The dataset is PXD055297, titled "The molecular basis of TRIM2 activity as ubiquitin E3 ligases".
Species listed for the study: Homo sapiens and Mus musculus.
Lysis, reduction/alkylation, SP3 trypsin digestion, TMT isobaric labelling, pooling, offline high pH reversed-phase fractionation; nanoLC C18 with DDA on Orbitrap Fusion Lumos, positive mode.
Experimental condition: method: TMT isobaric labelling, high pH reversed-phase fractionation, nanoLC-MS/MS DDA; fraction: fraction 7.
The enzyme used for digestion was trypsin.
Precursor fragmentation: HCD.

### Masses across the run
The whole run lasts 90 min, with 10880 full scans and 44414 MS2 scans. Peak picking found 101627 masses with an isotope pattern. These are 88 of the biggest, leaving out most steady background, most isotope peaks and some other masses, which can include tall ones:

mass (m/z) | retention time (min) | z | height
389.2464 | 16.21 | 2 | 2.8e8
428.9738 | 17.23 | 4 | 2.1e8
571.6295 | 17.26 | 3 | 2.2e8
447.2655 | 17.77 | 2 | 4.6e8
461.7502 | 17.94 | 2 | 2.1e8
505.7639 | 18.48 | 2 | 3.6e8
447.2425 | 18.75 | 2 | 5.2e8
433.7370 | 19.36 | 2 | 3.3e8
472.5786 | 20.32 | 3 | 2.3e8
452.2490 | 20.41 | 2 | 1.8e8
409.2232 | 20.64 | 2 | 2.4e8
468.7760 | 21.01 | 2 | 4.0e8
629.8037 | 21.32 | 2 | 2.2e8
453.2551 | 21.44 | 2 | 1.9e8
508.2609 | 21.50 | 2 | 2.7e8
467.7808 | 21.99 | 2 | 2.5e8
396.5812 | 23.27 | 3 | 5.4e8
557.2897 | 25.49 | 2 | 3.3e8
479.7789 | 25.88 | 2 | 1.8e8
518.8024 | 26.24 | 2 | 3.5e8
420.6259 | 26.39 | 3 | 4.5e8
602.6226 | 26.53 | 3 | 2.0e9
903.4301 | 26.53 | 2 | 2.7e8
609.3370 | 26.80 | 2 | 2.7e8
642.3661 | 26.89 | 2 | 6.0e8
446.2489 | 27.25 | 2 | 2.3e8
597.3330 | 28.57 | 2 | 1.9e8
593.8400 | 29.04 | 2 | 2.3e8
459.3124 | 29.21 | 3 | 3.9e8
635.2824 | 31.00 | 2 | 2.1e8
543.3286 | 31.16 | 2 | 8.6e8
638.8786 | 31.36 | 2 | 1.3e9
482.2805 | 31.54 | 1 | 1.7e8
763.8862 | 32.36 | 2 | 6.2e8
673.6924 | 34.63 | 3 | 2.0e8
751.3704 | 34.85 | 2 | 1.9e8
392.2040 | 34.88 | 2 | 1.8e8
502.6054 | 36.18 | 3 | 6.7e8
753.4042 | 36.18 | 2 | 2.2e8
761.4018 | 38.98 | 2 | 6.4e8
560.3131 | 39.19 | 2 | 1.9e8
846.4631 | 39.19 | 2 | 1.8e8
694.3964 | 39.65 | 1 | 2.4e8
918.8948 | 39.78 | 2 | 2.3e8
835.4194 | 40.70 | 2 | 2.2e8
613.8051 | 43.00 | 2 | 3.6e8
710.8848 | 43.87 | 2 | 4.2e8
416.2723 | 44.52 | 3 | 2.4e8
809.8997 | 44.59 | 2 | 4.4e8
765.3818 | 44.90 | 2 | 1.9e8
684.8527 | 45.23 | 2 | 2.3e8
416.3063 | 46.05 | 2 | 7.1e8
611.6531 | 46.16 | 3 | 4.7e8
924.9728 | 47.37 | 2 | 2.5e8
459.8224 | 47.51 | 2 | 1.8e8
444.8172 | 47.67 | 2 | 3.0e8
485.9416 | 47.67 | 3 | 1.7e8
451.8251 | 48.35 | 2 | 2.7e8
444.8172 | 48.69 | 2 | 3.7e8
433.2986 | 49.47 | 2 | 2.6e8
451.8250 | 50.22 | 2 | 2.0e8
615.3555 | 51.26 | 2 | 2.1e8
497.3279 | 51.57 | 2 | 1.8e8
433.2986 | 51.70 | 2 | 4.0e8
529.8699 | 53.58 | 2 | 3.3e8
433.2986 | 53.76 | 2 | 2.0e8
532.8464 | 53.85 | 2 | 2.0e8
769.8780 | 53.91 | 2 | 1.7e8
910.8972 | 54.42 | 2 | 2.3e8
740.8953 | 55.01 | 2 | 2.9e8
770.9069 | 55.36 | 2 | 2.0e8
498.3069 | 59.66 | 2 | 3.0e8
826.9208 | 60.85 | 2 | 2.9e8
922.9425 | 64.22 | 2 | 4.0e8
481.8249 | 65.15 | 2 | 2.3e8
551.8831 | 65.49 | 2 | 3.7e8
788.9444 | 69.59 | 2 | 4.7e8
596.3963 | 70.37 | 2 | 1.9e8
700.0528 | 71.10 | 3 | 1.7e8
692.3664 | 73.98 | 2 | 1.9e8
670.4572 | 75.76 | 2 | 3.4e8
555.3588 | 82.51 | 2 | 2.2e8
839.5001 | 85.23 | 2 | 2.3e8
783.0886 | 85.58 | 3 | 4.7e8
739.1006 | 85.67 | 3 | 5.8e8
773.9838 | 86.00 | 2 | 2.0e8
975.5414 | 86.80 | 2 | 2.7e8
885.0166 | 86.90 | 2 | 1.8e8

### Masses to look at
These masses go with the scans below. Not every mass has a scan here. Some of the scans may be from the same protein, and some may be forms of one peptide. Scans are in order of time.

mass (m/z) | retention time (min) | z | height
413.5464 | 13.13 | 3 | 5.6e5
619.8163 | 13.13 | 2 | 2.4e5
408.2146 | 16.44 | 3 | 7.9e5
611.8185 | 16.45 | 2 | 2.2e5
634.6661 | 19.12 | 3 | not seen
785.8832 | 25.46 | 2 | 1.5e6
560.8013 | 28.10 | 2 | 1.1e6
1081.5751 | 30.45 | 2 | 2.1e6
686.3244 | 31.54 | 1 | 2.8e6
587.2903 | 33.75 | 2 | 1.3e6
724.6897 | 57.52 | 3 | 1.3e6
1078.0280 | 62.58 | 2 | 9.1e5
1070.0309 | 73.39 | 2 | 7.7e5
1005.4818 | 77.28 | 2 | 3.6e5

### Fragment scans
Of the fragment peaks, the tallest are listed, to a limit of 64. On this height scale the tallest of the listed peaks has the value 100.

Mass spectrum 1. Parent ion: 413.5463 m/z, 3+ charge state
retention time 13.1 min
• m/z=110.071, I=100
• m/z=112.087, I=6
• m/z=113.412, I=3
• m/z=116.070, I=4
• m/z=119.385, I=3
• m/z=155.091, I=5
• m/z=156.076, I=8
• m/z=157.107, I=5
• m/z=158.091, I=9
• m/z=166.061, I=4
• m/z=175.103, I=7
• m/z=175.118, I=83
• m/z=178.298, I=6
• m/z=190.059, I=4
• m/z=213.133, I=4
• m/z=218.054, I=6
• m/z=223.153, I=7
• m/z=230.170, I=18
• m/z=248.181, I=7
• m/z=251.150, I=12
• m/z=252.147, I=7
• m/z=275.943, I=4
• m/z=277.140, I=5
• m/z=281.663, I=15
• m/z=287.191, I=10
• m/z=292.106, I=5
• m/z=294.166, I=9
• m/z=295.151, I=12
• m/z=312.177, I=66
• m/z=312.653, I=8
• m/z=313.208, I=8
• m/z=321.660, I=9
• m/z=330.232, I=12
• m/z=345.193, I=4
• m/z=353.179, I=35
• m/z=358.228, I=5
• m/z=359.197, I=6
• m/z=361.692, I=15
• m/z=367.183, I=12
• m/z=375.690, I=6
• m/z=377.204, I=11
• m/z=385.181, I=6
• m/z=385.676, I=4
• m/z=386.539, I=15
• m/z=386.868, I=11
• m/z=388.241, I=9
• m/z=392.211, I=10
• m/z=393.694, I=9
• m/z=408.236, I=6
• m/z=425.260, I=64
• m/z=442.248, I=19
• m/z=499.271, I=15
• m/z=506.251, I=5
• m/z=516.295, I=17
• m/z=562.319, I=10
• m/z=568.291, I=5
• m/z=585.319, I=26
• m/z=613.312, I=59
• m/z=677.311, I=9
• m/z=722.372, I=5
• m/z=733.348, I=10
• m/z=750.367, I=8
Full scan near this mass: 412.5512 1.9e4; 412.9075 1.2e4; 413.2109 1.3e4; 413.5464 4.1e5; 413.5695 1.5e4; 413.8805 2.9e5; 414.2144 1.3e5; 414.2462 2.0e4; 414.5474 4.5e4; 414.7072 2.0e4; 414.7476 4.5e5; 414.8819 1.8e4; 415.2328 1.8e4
Call: [+229.1629]-M[+15.9949]EGNHLHR (almost certain, 99%)
From: Membrane-bound transcription factor site-1 protease (Mbtps1, Q9WTZ2)
Peak annotations: 110.071 -> immonium H | 112.087 -> immonium R-NH3 | 157.107 -> y_1-H2O | 158.091 -> y_1-NH3 | 175.118 -> y_1 | 213.133 -> y_3(2+) | 223.153 -> internal-HL-CO | 230.170 -> tag ion | 251.150 -> internal-HL | 281.663 -> y_4(2+) | 294.166 -> y_2-H2O | 295.151 -> y_2-NH3 | 312.177 -> y_2 | 377.204 -> b_1 | 392.211 -> precursor-CH4SO(3+) | 408.236 -> y_3-NH3 | 425.260 -> y_3 | 442.248 -> b_2-CH4SO | 499.271 -> b_3-CH4SO | 506.251 -> b_2 | 562.319 -> y_4 | 613.312 -> b_4-CH4SO | 677.311 -> b_4 | 750.367 -> b_5-CH4SO

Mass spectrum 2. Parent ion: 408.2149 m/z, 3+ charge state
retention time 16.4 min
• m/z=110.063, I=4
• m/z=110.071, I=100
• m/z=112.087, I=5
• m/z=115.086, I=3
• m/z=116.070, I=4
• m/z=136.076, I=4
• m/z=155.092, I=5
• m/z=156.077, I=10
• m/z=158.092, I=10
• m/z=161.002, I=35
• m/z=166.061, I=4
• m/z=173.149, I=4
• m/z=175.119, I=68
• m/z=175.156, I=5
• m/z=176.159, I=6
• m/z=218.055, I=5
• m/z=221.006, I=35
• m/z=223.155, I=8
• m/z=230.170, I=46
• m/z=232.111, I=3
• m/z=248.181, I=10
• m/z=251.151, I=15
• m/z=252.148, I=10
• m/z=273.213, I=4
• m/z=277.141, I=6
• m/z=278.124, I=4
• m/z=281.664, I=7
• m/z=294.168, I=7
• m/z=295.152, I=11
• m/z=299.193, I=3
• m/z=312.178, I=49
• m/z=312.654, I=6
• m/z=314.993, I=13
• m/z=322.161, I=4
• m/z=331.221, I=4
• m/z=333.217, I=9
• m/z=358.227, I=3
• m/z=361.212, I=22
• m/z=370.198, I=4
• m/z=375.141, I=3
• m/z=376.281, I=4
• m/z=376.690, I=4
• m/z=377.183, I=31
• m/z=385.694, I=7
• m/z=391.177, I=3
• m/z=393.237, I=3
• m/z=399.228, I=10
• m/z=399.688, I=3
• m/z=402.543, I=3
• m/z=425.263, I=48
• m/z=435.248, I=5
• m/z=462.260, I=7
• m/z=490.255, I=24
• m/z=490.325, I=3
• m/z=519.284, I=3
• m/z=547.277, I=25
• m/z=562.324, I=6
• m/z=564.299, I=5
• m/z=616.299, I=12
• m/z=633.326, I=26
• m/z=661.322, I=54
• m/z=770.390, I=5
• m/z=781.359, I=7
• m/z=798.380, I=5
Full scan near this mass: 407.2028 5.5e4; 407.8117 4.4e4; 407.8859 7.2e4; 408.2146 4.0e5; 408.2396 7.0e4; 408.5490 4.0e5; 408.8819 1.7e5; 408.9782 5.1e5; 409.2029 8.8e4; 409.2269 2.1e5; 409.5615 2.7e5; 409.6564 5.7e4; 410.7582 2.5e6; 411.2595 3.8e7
Compared with scan 1, this peptide measures about 15.99 Da lighter. The peaks in common include scan 1's y_1, y_2, y_3, y_4 and y_4(2+). Moved by the same mass: that scan's b_1 to 361.212, b_2 to 490.255, b_4 to 661.322.
Call: [+229.1629]-MEGNHLHR (almost certain, 99%)
From: Membrane-bound transcription factor site-1 protease (Mbtps1, Q9WTZ2)
Peak annotations: 110.071 -> immonium H | 112.087 -> immonium R-NH3 | 158.092 -> y_1-NH3 | 175.119 -> y_1 | 223.155 -> internal-HL-CO | 230.170 -> tag ion | 251.151 -> internal-HL | 281.664 -> y_4(2+) | 294.168 -> y_2-H2O | 295.152 -> y_2-NH3 | 312.178 -> y_2 | 333.217 -> a_1 | 361.212 -> b_1 | 391.177 -> b_5-NH3(2+) | 399.688 -> b_5(2+) | 402.543 -> precursor-NH3(3+) | 425.263 -> y_3 | 462.260 -> a_2 | 490.255 -> b_2 | 519.284 -> a_3 | 547.277 -> b_3 | 562.324 -> y_4 | 633.326 -> a_4 | 661.322 -> b_4 | 781.359 -> b_5-NH3 | 798.380 -> b_5

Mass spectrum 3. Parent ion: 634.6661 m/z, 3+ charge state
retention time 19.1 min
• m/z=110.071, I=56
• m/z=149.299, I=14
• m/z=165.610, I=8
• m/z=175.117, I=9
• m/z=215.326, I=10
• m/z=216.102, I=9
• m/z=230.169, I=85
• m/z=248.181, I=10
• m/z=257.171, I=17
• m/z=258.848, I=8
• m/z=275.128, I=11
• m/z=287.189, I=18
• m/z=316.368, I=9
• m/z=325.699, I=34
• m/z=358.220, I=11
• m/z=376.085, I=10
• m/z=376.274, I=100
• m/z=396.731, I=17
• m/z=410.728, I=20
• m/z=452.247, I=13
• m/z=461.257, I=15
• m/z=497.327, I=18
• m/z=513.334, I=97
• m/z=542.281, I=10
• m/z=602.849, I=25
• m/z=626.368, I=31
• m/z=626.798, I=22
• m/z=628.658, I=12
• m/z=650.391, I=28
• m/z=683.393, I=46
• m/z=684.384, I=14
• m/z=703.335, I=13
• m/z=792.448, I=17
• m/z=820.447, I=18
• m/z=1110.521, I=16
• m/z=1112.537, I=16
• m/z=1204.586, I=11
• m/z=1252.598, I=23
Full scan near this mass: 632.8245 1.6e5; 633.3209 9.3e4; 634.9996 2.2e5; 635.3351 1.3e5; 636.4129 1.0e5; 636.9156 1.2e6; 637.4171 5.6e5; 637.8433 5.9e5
Call: [+229.1629]-GPLEGHTESDHHK[+229.1629] (almost certain, 99%)
From: Protein Jumonji (Jarid2, Q62315)
Peak annotations: 110.071 -> immonium H | 230.169 -> tag ion | 257.171 -> y_2(2+) | 287.189 -> b_1 | 325.699 -> y_3(2+) | 376.274 -> y_1 | 410.728 -> b_6(2+) | 452.247 -> b_7-H2O(2+) | 461.257 -> b_7(2+) | 497.327 -> b_3 | 513.334 -> y_2 | 626.368 -> b_4 | 626.798 -> b_10(2+) | 628.658 -> precursor-H2O(3+) | 650.391 -> y_3 | 683.393 -> b_5 | 703.335 -> y_10(2+) | 792.448 -> a_6 | 820.447 -> b_6 | 1252.598 -> b_10

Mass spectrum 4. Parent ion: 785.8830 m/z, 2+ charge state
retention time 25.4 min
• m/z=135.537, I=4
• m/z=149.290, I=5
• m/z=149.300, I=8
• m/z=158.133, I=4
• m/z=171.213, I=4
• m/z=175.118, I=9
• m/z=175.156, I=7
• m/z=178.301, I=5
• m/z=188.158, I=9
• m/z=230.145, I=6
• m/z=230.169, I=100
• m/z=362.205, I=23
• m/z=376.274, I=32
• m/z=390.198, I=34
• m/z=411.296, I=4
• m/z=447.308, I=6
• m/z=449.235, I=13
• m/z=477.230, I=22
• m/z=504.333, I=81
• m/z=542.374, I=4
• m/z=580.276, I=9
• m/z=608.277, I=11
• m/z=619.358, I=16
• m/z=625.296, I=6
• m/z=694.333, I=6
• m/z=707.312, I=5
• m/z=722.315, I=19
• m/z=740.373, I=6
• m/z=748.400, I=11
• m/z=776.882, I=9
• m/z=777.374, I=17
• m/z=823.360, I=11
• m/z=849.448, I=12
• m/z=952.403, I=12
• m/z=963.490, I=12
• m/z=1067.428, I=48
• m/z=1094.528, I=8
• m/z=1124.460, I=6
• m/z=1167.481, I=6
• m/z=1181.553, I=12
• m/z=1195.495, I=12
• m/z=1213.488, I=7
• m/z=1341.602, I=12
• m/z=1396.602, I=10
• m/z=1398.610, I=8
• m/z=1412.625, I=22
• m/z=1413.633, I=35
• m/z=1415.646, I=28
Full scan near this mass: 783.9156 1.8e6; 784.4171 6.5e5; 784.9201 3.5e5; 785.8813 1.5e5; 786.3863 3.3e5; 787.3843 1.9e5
Call: [+229.1629]-C[+57.0215]SMNTEDGAK[+229.1629] (almost certain, 99%)
From: (E3-independent) E2 ubiquitin-conjugating enzyme UBE2O (Ube2o, Q6ZPJ3)
Peak annotations: 230.169 -> tag ion | 362.205 -> a_1 | 376.274 -> y_1 | 390.198 -> b_1 | 447.308 -> y_2 | 449.235 -> a_2 | 477.230 -> b_2 | 504.333 -> y_3 | 580.276 -> a_3 | 608.277 -> b_3 | 619.358 -> y_4 | 722.315 -> b_4 | 748.400 -> y_5 | 776.882 -> precursor-H2O(2+) | 777.374 -> precursor-NH3(2+) | 823.360 -> b_5 | 849.448 -> y_6 | 952.403 -> b_6 | 963.490 -> y_7 | 1067.428 -> b_7 | 1094.528 -> y_8 | 1124.460 -> b_8 | 1181.553 -> y_9 | 1195.495 -> b_9

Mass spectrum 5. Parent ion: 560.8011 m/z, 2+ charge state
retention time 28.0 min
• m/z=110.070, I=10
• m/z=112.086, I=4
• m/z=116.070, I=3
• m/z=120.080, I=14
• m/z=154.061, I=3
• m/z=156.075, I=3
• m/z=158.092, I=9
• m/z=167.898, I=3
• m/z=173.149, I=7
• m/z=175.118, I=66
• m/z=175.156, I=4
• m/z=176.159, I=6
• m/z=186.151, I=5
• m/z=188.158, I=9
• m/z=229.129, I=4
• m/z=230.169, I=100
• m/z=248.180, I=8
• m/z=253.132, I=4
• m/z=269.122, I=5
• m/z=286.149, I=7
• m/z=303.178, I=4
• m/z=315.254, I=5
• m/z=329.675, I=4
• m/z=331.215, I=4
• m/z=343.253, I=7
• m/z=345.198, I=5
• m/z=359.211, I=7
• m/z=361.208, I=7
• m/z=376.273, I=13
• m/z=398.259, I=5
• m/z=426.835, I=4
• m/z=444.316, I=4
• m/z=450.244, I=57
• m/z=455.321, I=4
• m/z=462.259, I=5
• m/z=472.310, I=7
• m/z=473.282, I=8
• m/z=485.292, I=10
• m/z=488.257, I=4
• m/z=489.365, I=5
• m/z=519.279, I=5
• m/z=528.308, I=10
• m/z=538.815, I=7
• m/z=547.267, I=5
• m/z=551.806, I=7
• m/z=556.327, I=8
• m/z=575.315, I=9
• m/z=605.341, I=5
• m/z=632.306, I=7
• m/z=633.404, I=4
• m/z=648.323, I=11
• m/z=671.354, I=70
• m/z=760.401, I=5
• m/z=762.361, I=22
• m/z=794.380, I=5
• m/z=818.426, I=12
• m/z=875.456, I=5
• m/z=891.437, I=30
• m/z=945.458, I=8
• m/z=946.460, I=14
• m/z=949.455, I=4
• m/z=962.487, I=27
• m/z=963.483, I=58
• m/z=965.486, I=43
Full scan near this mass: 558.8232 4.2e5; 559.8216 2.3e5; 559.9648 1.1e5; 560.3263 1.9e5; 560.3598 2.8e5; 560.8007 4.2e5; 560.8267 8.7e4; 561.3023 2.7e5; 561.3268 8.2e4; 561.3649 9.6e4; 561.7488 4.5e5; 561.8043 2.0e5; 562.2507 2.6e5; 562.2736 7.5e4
Call: [+229.1629]-MTGENIAR (highly likely, 95%)
From: NIPA-like protein 3 (Nipal3, Q8BGN5)
Peak annotations: 112.086 -> immonium R-NH3 | 158.092 -> y_1-NH3 | 175.118 -> y_1 | 229.129 -> y_2-NH3 | 230.169 -> tag ion | 361.208 -> b_1 | 462.259 -> b_2 | 473.282 -> y_4 | 519.279 -> b_3 | 551.806 -> precursor-H2O(2+) | 648.323 -> b_4 | 760.401 -> y_7 | 762.361 -> b_5 | 875.456 -> b_6
Further peaks fit a co-eluting peptide: [+229.1629]-PASADFQR/2 at m/z 560.80, with 303.178 -> y_2 | 398.259 -> b_2 | 450.244 -> y_3 | 485.292 -> b_3 | 556.327 -> b_4 | 671.354 -> b_5 | 794.380 -> y_7 | 818.426 -> b_6

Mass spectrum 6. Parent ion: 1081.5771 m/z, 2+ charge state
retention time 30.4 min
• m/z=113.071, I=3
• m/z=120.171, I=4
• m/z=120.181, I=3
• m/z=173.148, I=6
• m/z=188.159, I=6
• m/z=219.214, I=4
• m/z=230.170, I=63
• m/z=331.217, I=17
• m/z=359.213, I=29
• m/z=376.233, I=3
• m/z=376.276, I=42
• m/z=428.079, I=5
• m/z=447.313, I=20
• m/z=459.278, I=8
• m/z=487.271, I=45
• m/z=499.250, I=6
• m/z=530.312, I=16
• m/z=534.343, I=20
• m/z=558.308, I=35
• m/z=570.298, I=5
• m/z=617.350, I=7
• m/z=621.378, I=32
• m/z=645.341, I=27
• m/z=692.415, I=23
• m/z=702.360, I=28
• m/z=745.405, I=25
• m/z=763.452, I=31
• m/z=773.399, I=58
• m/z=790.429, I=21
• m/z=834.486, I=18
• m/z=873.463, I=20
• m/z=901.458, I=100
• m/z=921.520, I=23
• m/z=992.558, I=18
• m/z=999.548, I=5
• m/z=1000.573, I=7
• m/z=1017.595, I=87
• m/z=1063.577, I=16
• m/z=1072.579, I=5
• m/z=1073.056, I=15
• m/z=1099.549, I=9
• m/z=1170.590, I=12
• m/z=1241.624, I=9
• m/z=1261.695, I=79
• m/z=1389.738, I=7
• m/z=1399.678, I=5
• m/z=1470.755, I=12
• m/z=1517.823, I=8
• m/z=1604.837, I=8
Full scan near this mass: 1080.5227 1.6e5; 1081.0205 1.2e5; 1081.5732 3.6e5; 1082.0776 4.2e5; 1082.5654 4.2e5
Call: [+229.1629]-EQASGAQPTAASAAASSAK[+229.1629] (almost certain, 99%)
From: Protein Jumonji (Jarid2, Q62315)
Peak annotations: 230.170 -> tag ion | 331.217 -> a_1 | 359.213 -> b_1 | 376.276 -> y_1 | 447.313 -> y_2 | 459.278 -> a_2 | 487.271 -> b_2 | 499.250 -> internal-PTAASA | 530.312 -> a_3 | 534.343 -> y_3 | 558.308 -> b_3 | 617.350 -> a_4 | 621.378 -> y_4 | 645.341 -> b_4 | 692.415 -> y_5 | 702.360 -> b_5 | 745.405 -> a_6 | 763.452 -> y_6 | 773.399 -> b_6 | 834.486 -> y_7 | 873.463 -> a_7 | 901.458 -> b_7 | 921.520 -> y_8 | 992.558 -> y_9 | 1072.579 -> precursor-H2O(2+) | 1073.056 -> precursor-NH3(2+) | 1099.549 -> b_9 | 1170.590 -> b_10 | 1241.624 -> b_11 | 1261.695 -> y_12 | 1389.738 -> y_13 | 1470.755 -> b_14 | 1517.823 -> y_15 | 1604.837 -> y_16

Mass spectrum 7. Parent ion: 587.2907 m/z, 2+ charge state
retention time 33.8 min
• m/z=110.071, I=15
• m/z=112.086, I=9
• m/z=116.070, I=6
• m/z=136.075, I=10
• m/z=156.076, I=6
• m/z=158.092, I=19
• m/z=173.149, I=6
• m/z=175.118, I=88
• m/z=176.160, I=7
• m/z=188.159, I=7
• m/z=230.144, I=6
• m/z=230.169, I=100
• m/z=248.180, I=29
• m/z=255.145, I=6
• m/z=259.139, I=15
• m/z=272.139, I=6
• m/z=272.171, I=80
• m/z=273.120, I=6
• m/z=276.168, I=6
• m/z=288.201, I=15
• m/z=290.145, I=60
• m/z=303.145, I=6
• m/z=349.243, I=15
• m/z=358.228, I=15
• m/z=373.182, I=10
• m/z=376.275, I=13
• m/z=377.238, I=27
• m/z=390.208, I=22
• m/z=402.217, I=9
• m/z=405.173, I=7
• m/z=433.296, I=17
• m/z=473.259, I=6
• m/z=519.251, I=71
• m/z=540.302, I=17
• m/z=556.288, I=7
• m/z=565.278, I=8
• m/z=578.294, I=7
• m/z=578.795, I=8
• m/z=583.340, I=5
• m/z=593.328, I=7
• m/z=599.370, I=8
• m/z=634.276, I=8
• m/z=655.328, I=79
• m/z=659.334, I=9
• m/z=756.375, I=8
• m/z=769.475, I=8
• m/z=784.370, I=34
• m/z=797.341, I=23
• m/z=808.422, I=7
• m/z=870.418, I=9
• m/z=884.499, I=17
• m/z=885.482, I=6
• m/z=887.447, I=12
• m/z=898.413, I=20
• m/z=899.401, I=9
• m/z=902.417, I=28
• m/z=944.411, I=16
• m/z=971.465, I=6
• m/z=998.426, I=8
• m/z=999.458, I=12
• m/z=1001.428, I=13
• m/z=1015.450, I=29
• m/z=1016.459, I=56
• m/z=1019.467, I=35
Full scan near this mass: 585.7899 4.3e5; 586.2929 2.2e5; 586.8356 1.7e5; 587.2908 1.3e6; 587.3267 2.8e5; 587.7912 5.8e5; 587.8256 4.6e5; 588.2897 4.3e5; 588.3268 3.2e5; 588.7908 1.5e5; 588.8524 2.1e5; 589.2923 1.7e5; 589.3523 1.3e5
Call: [+229.1629]-FYDENTR (almost certain, 99%)
From: Membrane-bound transcription factor site-1 protease (Mbtps1, Q9WTZ2)
Peak annotations: 112.086 -> immonium R-NH3 | 136.075 -> immonium Y | 158.092 -> y_1-NH3 | 175.118 -> y_1 | 230.169 -> tag ion | 259.139 -> y_2-NH3 | 276.168 -> y_2 | 349.243 -> a_1 | 373.182 -> y_3-NH3 | 377.238 -> b_1 | 390.208 -> y_3 | 519.251 -> y_4 | 540.302 -> b_2 | 634.276 -> y_5 | 655.328 -> b_3 | 756.375 -> a_4 | 784.370 -> b_4 | 797.341 -> y_6 | 870.418 -> a_5 | 898.413 -> b_5 | 971.465 -> a_6 | 999.458 -> b_6

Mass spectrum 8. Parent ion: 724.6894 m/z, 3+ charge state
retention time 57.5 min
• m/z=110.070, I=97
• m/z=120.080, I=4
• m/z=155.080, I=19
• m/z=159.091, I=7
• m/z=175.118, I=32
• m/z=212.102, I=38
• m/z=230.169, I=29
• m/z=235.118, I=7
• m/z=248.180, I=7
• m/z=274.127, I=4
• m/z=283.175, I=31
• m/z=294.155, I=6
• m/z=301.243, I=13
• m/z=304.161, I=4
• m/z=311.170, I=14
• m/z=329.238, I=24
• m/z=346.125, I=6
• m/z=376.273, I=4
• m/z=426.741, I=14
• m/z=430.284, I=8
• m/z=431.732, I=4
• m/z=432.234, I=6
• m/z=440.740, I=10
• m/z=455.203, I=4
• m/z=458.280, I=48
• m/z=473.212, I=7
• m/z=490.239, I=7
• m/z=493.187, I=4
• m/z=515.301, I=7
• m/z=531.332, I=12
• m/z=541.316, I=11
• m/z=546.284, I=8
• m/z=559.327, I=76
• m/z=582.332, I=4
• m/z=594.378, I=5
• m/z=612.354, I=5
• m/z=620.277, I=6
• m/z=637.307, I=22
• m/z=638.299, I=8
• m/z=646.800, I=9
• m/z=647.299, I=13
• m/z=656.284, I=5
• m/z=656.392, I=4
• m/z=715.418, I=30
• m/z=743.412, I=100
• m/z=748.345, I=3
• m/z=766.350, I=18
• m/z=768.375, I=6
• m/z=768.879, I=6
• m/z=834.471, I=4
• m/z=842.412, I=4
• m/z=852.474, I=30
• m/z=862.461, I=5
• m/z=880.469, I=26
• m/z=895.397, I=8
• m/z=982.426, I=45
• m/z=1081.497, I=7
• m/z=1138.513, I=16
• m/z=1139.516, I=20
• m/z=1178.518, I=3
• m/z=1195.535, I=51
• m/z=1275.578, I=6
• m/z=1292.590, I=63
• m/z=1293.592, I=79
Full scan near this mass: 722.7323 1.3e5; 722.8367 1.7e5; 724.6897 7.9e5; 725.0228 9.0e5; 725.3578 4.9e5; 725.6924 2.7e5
Call: [+229.1629]-VETPSHPGGVSEEFWER (almost certain, 99%)
From: Pre-mRNA-splicing factor ATP-dependent RNA helicase PRP16 (Dhx38, Q80X98)
Peak annotations: 110.070 -> immonium H | 120.080 -> immonium F | 155.080 -> internal-PG | 159.091 -> immonium W | 175.118 -> y_1 | 212.102 -> internal-PGG | 230.169 -> tag ion | 235.118 -> internal-HP | 301.243 -> a_1 | 304.161 -> y_2 | 311.170 -> internal-PGGV | 329.238 -> b_1 | 346.125 -> internal-SEE | 430.284 -> a_2 | 431.732 -> b_6-H2O(2+) | 440.740 -> b_6(2+) | 458.280 -> b_2 | 473.212 -> y_3-NH3 | 490.239 -> y_3 | 531.332 -> a_3 | 541.316 -> b_3-H2O | 546.284 -> b_9(2+) | 559.327 -> b_3 | 620.277 -> y_4-NH3 | 637.307 -> y_4 | 646.800 -> y_11(2+) | 647.299 -> y_11(2+) M+1 | 715.418 -> a_5 | 743.412 -> b_5 | 748.345 -> y_5-H2O | 766.350 -> y_5 | 768.375 -> b_13(2+) | 768.879 -> b_13(2+) M+1 | 852.474 -> a_6 | 862.461 -> b_6-H2O | 880.469 -> b_6 | 895.397 -> y_6 | 982.426 -> y_7 | 1081.497 -> y_8 | 1138.513 -> y_9 | 1139.516 -> y_9 M+1 | 1178.518 -> y_10-NH3 | 1195.535 -> y_10 | 1292.590 -> y_11 | 1293.592 -> y_11 M+1

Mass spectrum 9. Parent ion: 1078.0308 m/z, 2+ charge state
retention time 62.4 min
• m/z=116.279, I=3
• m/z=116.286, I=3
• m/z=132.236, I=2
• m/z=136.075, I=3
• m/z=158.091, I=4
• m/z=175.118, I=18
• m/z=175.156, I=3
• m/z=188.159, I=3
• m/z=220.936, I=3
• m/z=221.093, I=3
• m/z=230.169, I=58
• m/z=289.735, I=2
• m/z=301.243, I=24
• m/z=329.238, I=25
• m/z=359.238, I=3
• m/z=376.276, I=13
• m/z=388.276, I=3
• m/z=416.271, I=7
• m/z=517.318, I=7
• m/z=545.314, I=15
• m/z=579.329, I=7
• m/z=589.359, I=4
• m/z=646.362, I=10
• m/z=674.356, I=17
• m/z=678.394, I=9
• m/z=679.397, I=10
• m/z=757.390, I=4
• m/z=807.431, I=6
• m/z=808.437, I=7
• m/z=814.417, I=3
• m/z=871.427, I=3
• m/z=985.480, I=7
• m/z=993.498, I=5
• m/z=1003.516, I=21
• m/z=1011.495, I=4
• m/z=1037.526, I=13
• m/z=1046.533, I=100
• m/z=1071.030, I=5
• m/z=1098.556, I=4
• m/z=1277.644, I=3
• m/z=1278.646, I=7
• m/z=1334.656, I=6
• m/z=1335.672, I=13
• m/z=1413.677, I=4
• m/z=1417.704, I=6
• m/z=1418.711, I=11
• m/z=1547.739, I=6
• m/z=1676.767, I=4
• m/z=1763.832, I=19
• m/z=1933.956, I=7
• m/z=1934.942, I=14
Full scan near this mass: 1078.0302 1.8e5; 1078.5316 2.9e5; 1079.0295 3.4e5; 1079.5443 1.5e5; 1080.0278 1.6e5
Call: [+229.1629]-VSEEM[+15.9949]GGNLGEEVGYAIR (almost certain, 99%)
From: Pre-mRNA-splicing factor ATP-dependent RNA helicase PRP16 (Dhx38, Q80X98)
Peak annotations: 136.075 -> immonium Y | 158.091 -> y_1-NH3 | 175.118 -> y_1 | 230.169 -> tag ion | 301.243 -> a_1 | 329.238 -> b_1 | 359.238 -> y_3 | 388.276 -> a_2 | 416.271 -> b_2 | 517.318 -> a_3 | 545.314 -> b_3 | 579.329 -> y_5 | 646.362 -> a_4 | 674.356 -> b_4 | 678.394 -> y_6 | 757.390 -> b_5-CH4SO | 807.431 -> y_7 | 814.417 -> b_6-CH4SO | 985.480 -> b_8-CH4SO | 993.498 -> y_9 | 1098.556 -> b_9-CH4SO | 1277.644 -> y_12 | 1334.656 -> y_13 | 1417.704 -> y_14-CH4SO

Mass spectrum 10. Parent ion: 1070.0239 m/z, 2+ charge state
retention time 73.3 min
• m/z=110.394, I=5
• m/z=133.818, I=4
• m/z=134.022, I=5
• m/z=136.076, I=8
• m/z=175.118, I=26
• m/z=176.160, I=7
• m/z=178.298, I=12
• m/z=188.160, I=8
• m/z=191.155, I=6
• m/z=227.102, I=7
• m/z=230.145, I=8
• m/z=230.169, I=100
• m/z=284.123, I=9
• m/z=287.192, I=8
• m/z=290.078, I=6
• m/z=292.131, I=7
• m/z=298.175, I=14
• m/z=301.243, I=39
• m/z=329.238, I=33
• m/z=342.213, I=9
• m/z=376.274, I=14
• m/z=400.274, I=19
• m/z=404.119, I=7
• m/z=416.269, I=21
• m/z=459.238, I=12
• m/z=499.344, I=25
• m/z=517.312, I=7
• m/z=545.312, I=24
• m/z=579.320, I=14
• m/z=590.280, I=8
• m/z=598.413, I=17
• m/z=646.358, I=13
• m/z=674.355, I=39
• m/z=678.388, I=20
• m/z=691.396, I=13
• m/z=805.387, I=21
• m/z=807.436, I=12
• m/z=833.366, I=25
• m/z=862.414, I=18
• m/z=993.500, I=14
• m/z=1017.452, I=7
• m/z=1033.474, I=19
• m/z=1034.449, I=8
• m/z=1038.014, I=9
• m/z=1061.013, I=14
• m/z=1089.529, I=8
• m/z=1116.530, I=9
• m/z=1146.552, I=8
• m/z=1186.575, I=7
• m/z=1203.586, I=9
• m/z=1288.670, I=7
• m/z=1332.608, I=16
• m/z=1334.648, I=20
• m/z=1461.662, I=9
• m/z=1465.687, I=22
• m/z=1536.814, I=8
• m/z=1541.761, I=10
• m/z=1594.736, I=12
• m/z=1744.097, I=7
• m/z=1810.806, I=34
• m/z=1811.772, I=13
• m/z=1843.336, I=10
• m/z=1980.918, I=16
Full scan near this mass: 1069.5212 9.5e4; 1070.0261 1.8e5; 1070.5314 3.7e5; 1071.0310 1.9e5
Compared with scan 9, the neutral mass is about 16.01 Da lighter. Shared peaks include that scan's b_3, b_4, y_1, y_5, y_6, y_7, y_9 and y_13.
Call: [+229.1629]-VSEEMGGNLGEEVGYAIR (highly likely, 90%)
From: Pre-mRNA-splicing factor ATP-dependent RNA helicase PRP16 (Dhx38, Q80X98)
Peak annotations: 136.076 -> immonium Y | 175.118 -> y_1 | 230.169 -> tag ion | 301.243 -> a_1 | 329.238 -> b_1 | 342.213 -> y_3-NH3 | 416.269 -> b_2 | 517.312 -> a_3 | 545.312 -> b_3 | 579.320 -> y_5 | 646.358 -> a_4 | 674.355 -> b_4 | 678.388 -> y_6 | 805.387 -> b_5 | 807.436 -> y_7 | 862.414 -> b_6 | 993.500 -> y_9 | 1033.474 -> b_8 | 1061.013 -> precursor-H2O(2+) | 1089.529 -> y_10-NH3 | 1146.552 -> b_9 | 1186.575 -> b_10-NH3 | 1203.586 -> b_10 | 1332.608 -> b_11 | 1334.648 -> y_13 | 1461.662 -> b_12 | 1465.687 -> y_14 | 1594.736 -> y_15 | 1810.806 -> y_17

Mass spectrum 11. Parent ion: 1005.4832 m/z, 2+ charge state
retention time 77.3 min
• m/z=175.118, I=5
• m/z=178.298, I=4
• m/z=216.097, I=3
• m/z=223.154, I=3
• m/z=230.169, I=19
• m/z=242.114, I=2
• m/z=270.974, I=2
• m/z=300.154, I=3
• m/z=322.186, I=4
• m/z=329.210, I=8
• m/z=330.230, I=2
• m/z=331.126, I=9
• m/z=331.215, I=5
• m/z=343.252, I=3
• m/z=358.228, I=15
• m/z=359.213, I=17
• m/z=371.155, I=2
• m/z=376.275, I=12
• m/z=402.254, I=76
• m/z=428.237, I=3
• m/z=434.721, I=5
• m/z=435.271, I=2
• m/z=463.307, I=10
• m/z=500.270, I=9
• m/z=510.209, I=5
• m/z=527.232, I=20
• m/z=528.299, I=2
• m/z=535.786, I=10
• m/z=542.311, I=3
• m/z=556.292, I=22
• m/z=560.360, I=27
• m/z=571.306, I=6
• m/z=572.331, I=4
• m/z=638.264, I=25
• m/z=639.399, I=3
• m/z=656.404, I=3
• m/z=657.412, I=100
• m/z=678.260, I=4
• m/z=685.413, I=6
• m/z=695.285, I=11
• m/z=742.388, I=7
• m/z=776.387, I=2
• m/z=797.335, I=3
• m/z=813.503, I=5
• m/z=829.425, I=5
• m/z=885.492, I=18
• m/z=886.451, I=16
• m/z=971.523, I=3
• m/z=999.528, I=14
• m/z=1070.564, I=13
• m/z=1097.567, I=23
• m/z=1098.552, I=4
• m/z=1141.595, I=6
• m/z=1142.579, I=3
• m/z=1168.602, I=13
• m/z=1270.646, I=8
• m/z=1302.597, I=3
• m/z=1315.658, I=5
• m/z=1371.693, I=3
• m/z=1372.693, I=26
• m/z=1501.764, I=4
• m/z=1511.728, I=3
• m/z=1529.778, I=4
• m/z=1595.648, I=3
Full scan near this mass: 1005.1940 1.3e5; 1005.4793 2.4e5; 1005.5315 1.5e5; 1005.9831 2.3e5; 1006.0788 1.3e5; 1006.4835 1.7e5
Call: [+229.1629]-EC[+47.9847]QGFAPDAELHIFR (highly likely, 90%)
From: Membrane-bound transcription factor site-1 protease (Mbtps1, Q9WTZ2)
Peak annotations: 175.118 -> y_1 | 230.169 -> tag ion | 322.186 -> y_2 | 331.215 -> a_1 | 359.213 -> b_1 | 435.271 -> y_3 | 510.209 -> b_2 | 572.331 -> y_4 | 638.264 -> b_3 | 678.260 -> b_4-NH3 | 685.413 -> y_5 | 695.285 -> b_4 | 885.492 -> y_7 | 1097.567 -> y_9 | 1168.602 -> y_10 | 1315.658 -> y_11 | 1372.693 -> y_12

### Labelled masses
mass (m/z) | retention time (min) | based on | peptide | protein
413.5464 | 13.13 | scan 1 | [+229.1629]-M[+15.9949]EGNHLHR | Mbtps1
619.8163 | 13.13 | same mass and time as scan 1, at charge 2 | [+229.1629]-M[+15.9949]EGNHLHR | Mbtps1
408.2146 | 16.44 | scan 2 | [+229.1629]-MEGNHLHR | Mbtps1
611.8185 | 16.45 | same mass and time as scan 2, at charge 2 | [+229.1629]-MEGNHLHR | Mbtps1
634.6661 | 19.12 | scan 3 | [+229.1629]-GPLEGHTESDHHK[+229.1629] | Jarid2
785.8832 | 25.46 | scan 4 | [+229.1629]-C[+57.0215]SMNTEDGAK[+229.1629] | Ube2o
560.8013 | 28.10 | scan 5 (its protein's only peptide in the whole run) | [+229.1629]-MTGENIAR | Nipal3 (rests on one peptide)
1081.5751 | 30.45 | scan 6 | [+229.1629]-EQASGAQPTAASAAASSAK[+229.1629] | Jarid2
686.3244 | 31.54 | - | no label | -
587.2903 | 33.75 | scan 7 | [+229.1629]-FYDENTR | Mbtps1
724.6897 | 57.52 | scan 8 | [+229.1629]-VETPSHPGGVSEEFWER | Dhx38
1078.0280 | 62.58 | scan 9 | [+229.1629]-VSEEM[+15.9949]GGNLGEEVGYAIR | Dhx38
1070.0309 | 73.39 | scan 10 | [+229.1629]-VSEEMGGNLGEEVGYAIR | Dhx38
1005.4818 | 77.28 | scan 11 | [+229.1629]-EC[+47.9847]QGFAPDAELHIFR | Mbtps1

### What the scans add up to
- Scans 1, 2, 7 and 11: 3 peptides of Membrane-bound transcription factor site-1 protease (Mbtps1, Q9WTZ2). These scans cover residues 262-276, 737-743 and 900-907 of its 1052 residues.
- Scans 3 and 6: 2 peptides of Protein Jumonji (Jarid2, Q62315). These scans cover residues 263-281 and 733-745 of its 1234 residues.
- Scans 8, 9 and 10: 2 peptides of Pre-mRNA-splicing factor ATP-dependent RNA helicase PRP16 (Dhx38, Q80X98). These scans cover residues 115-131 and 598-615 of its 1228 residues.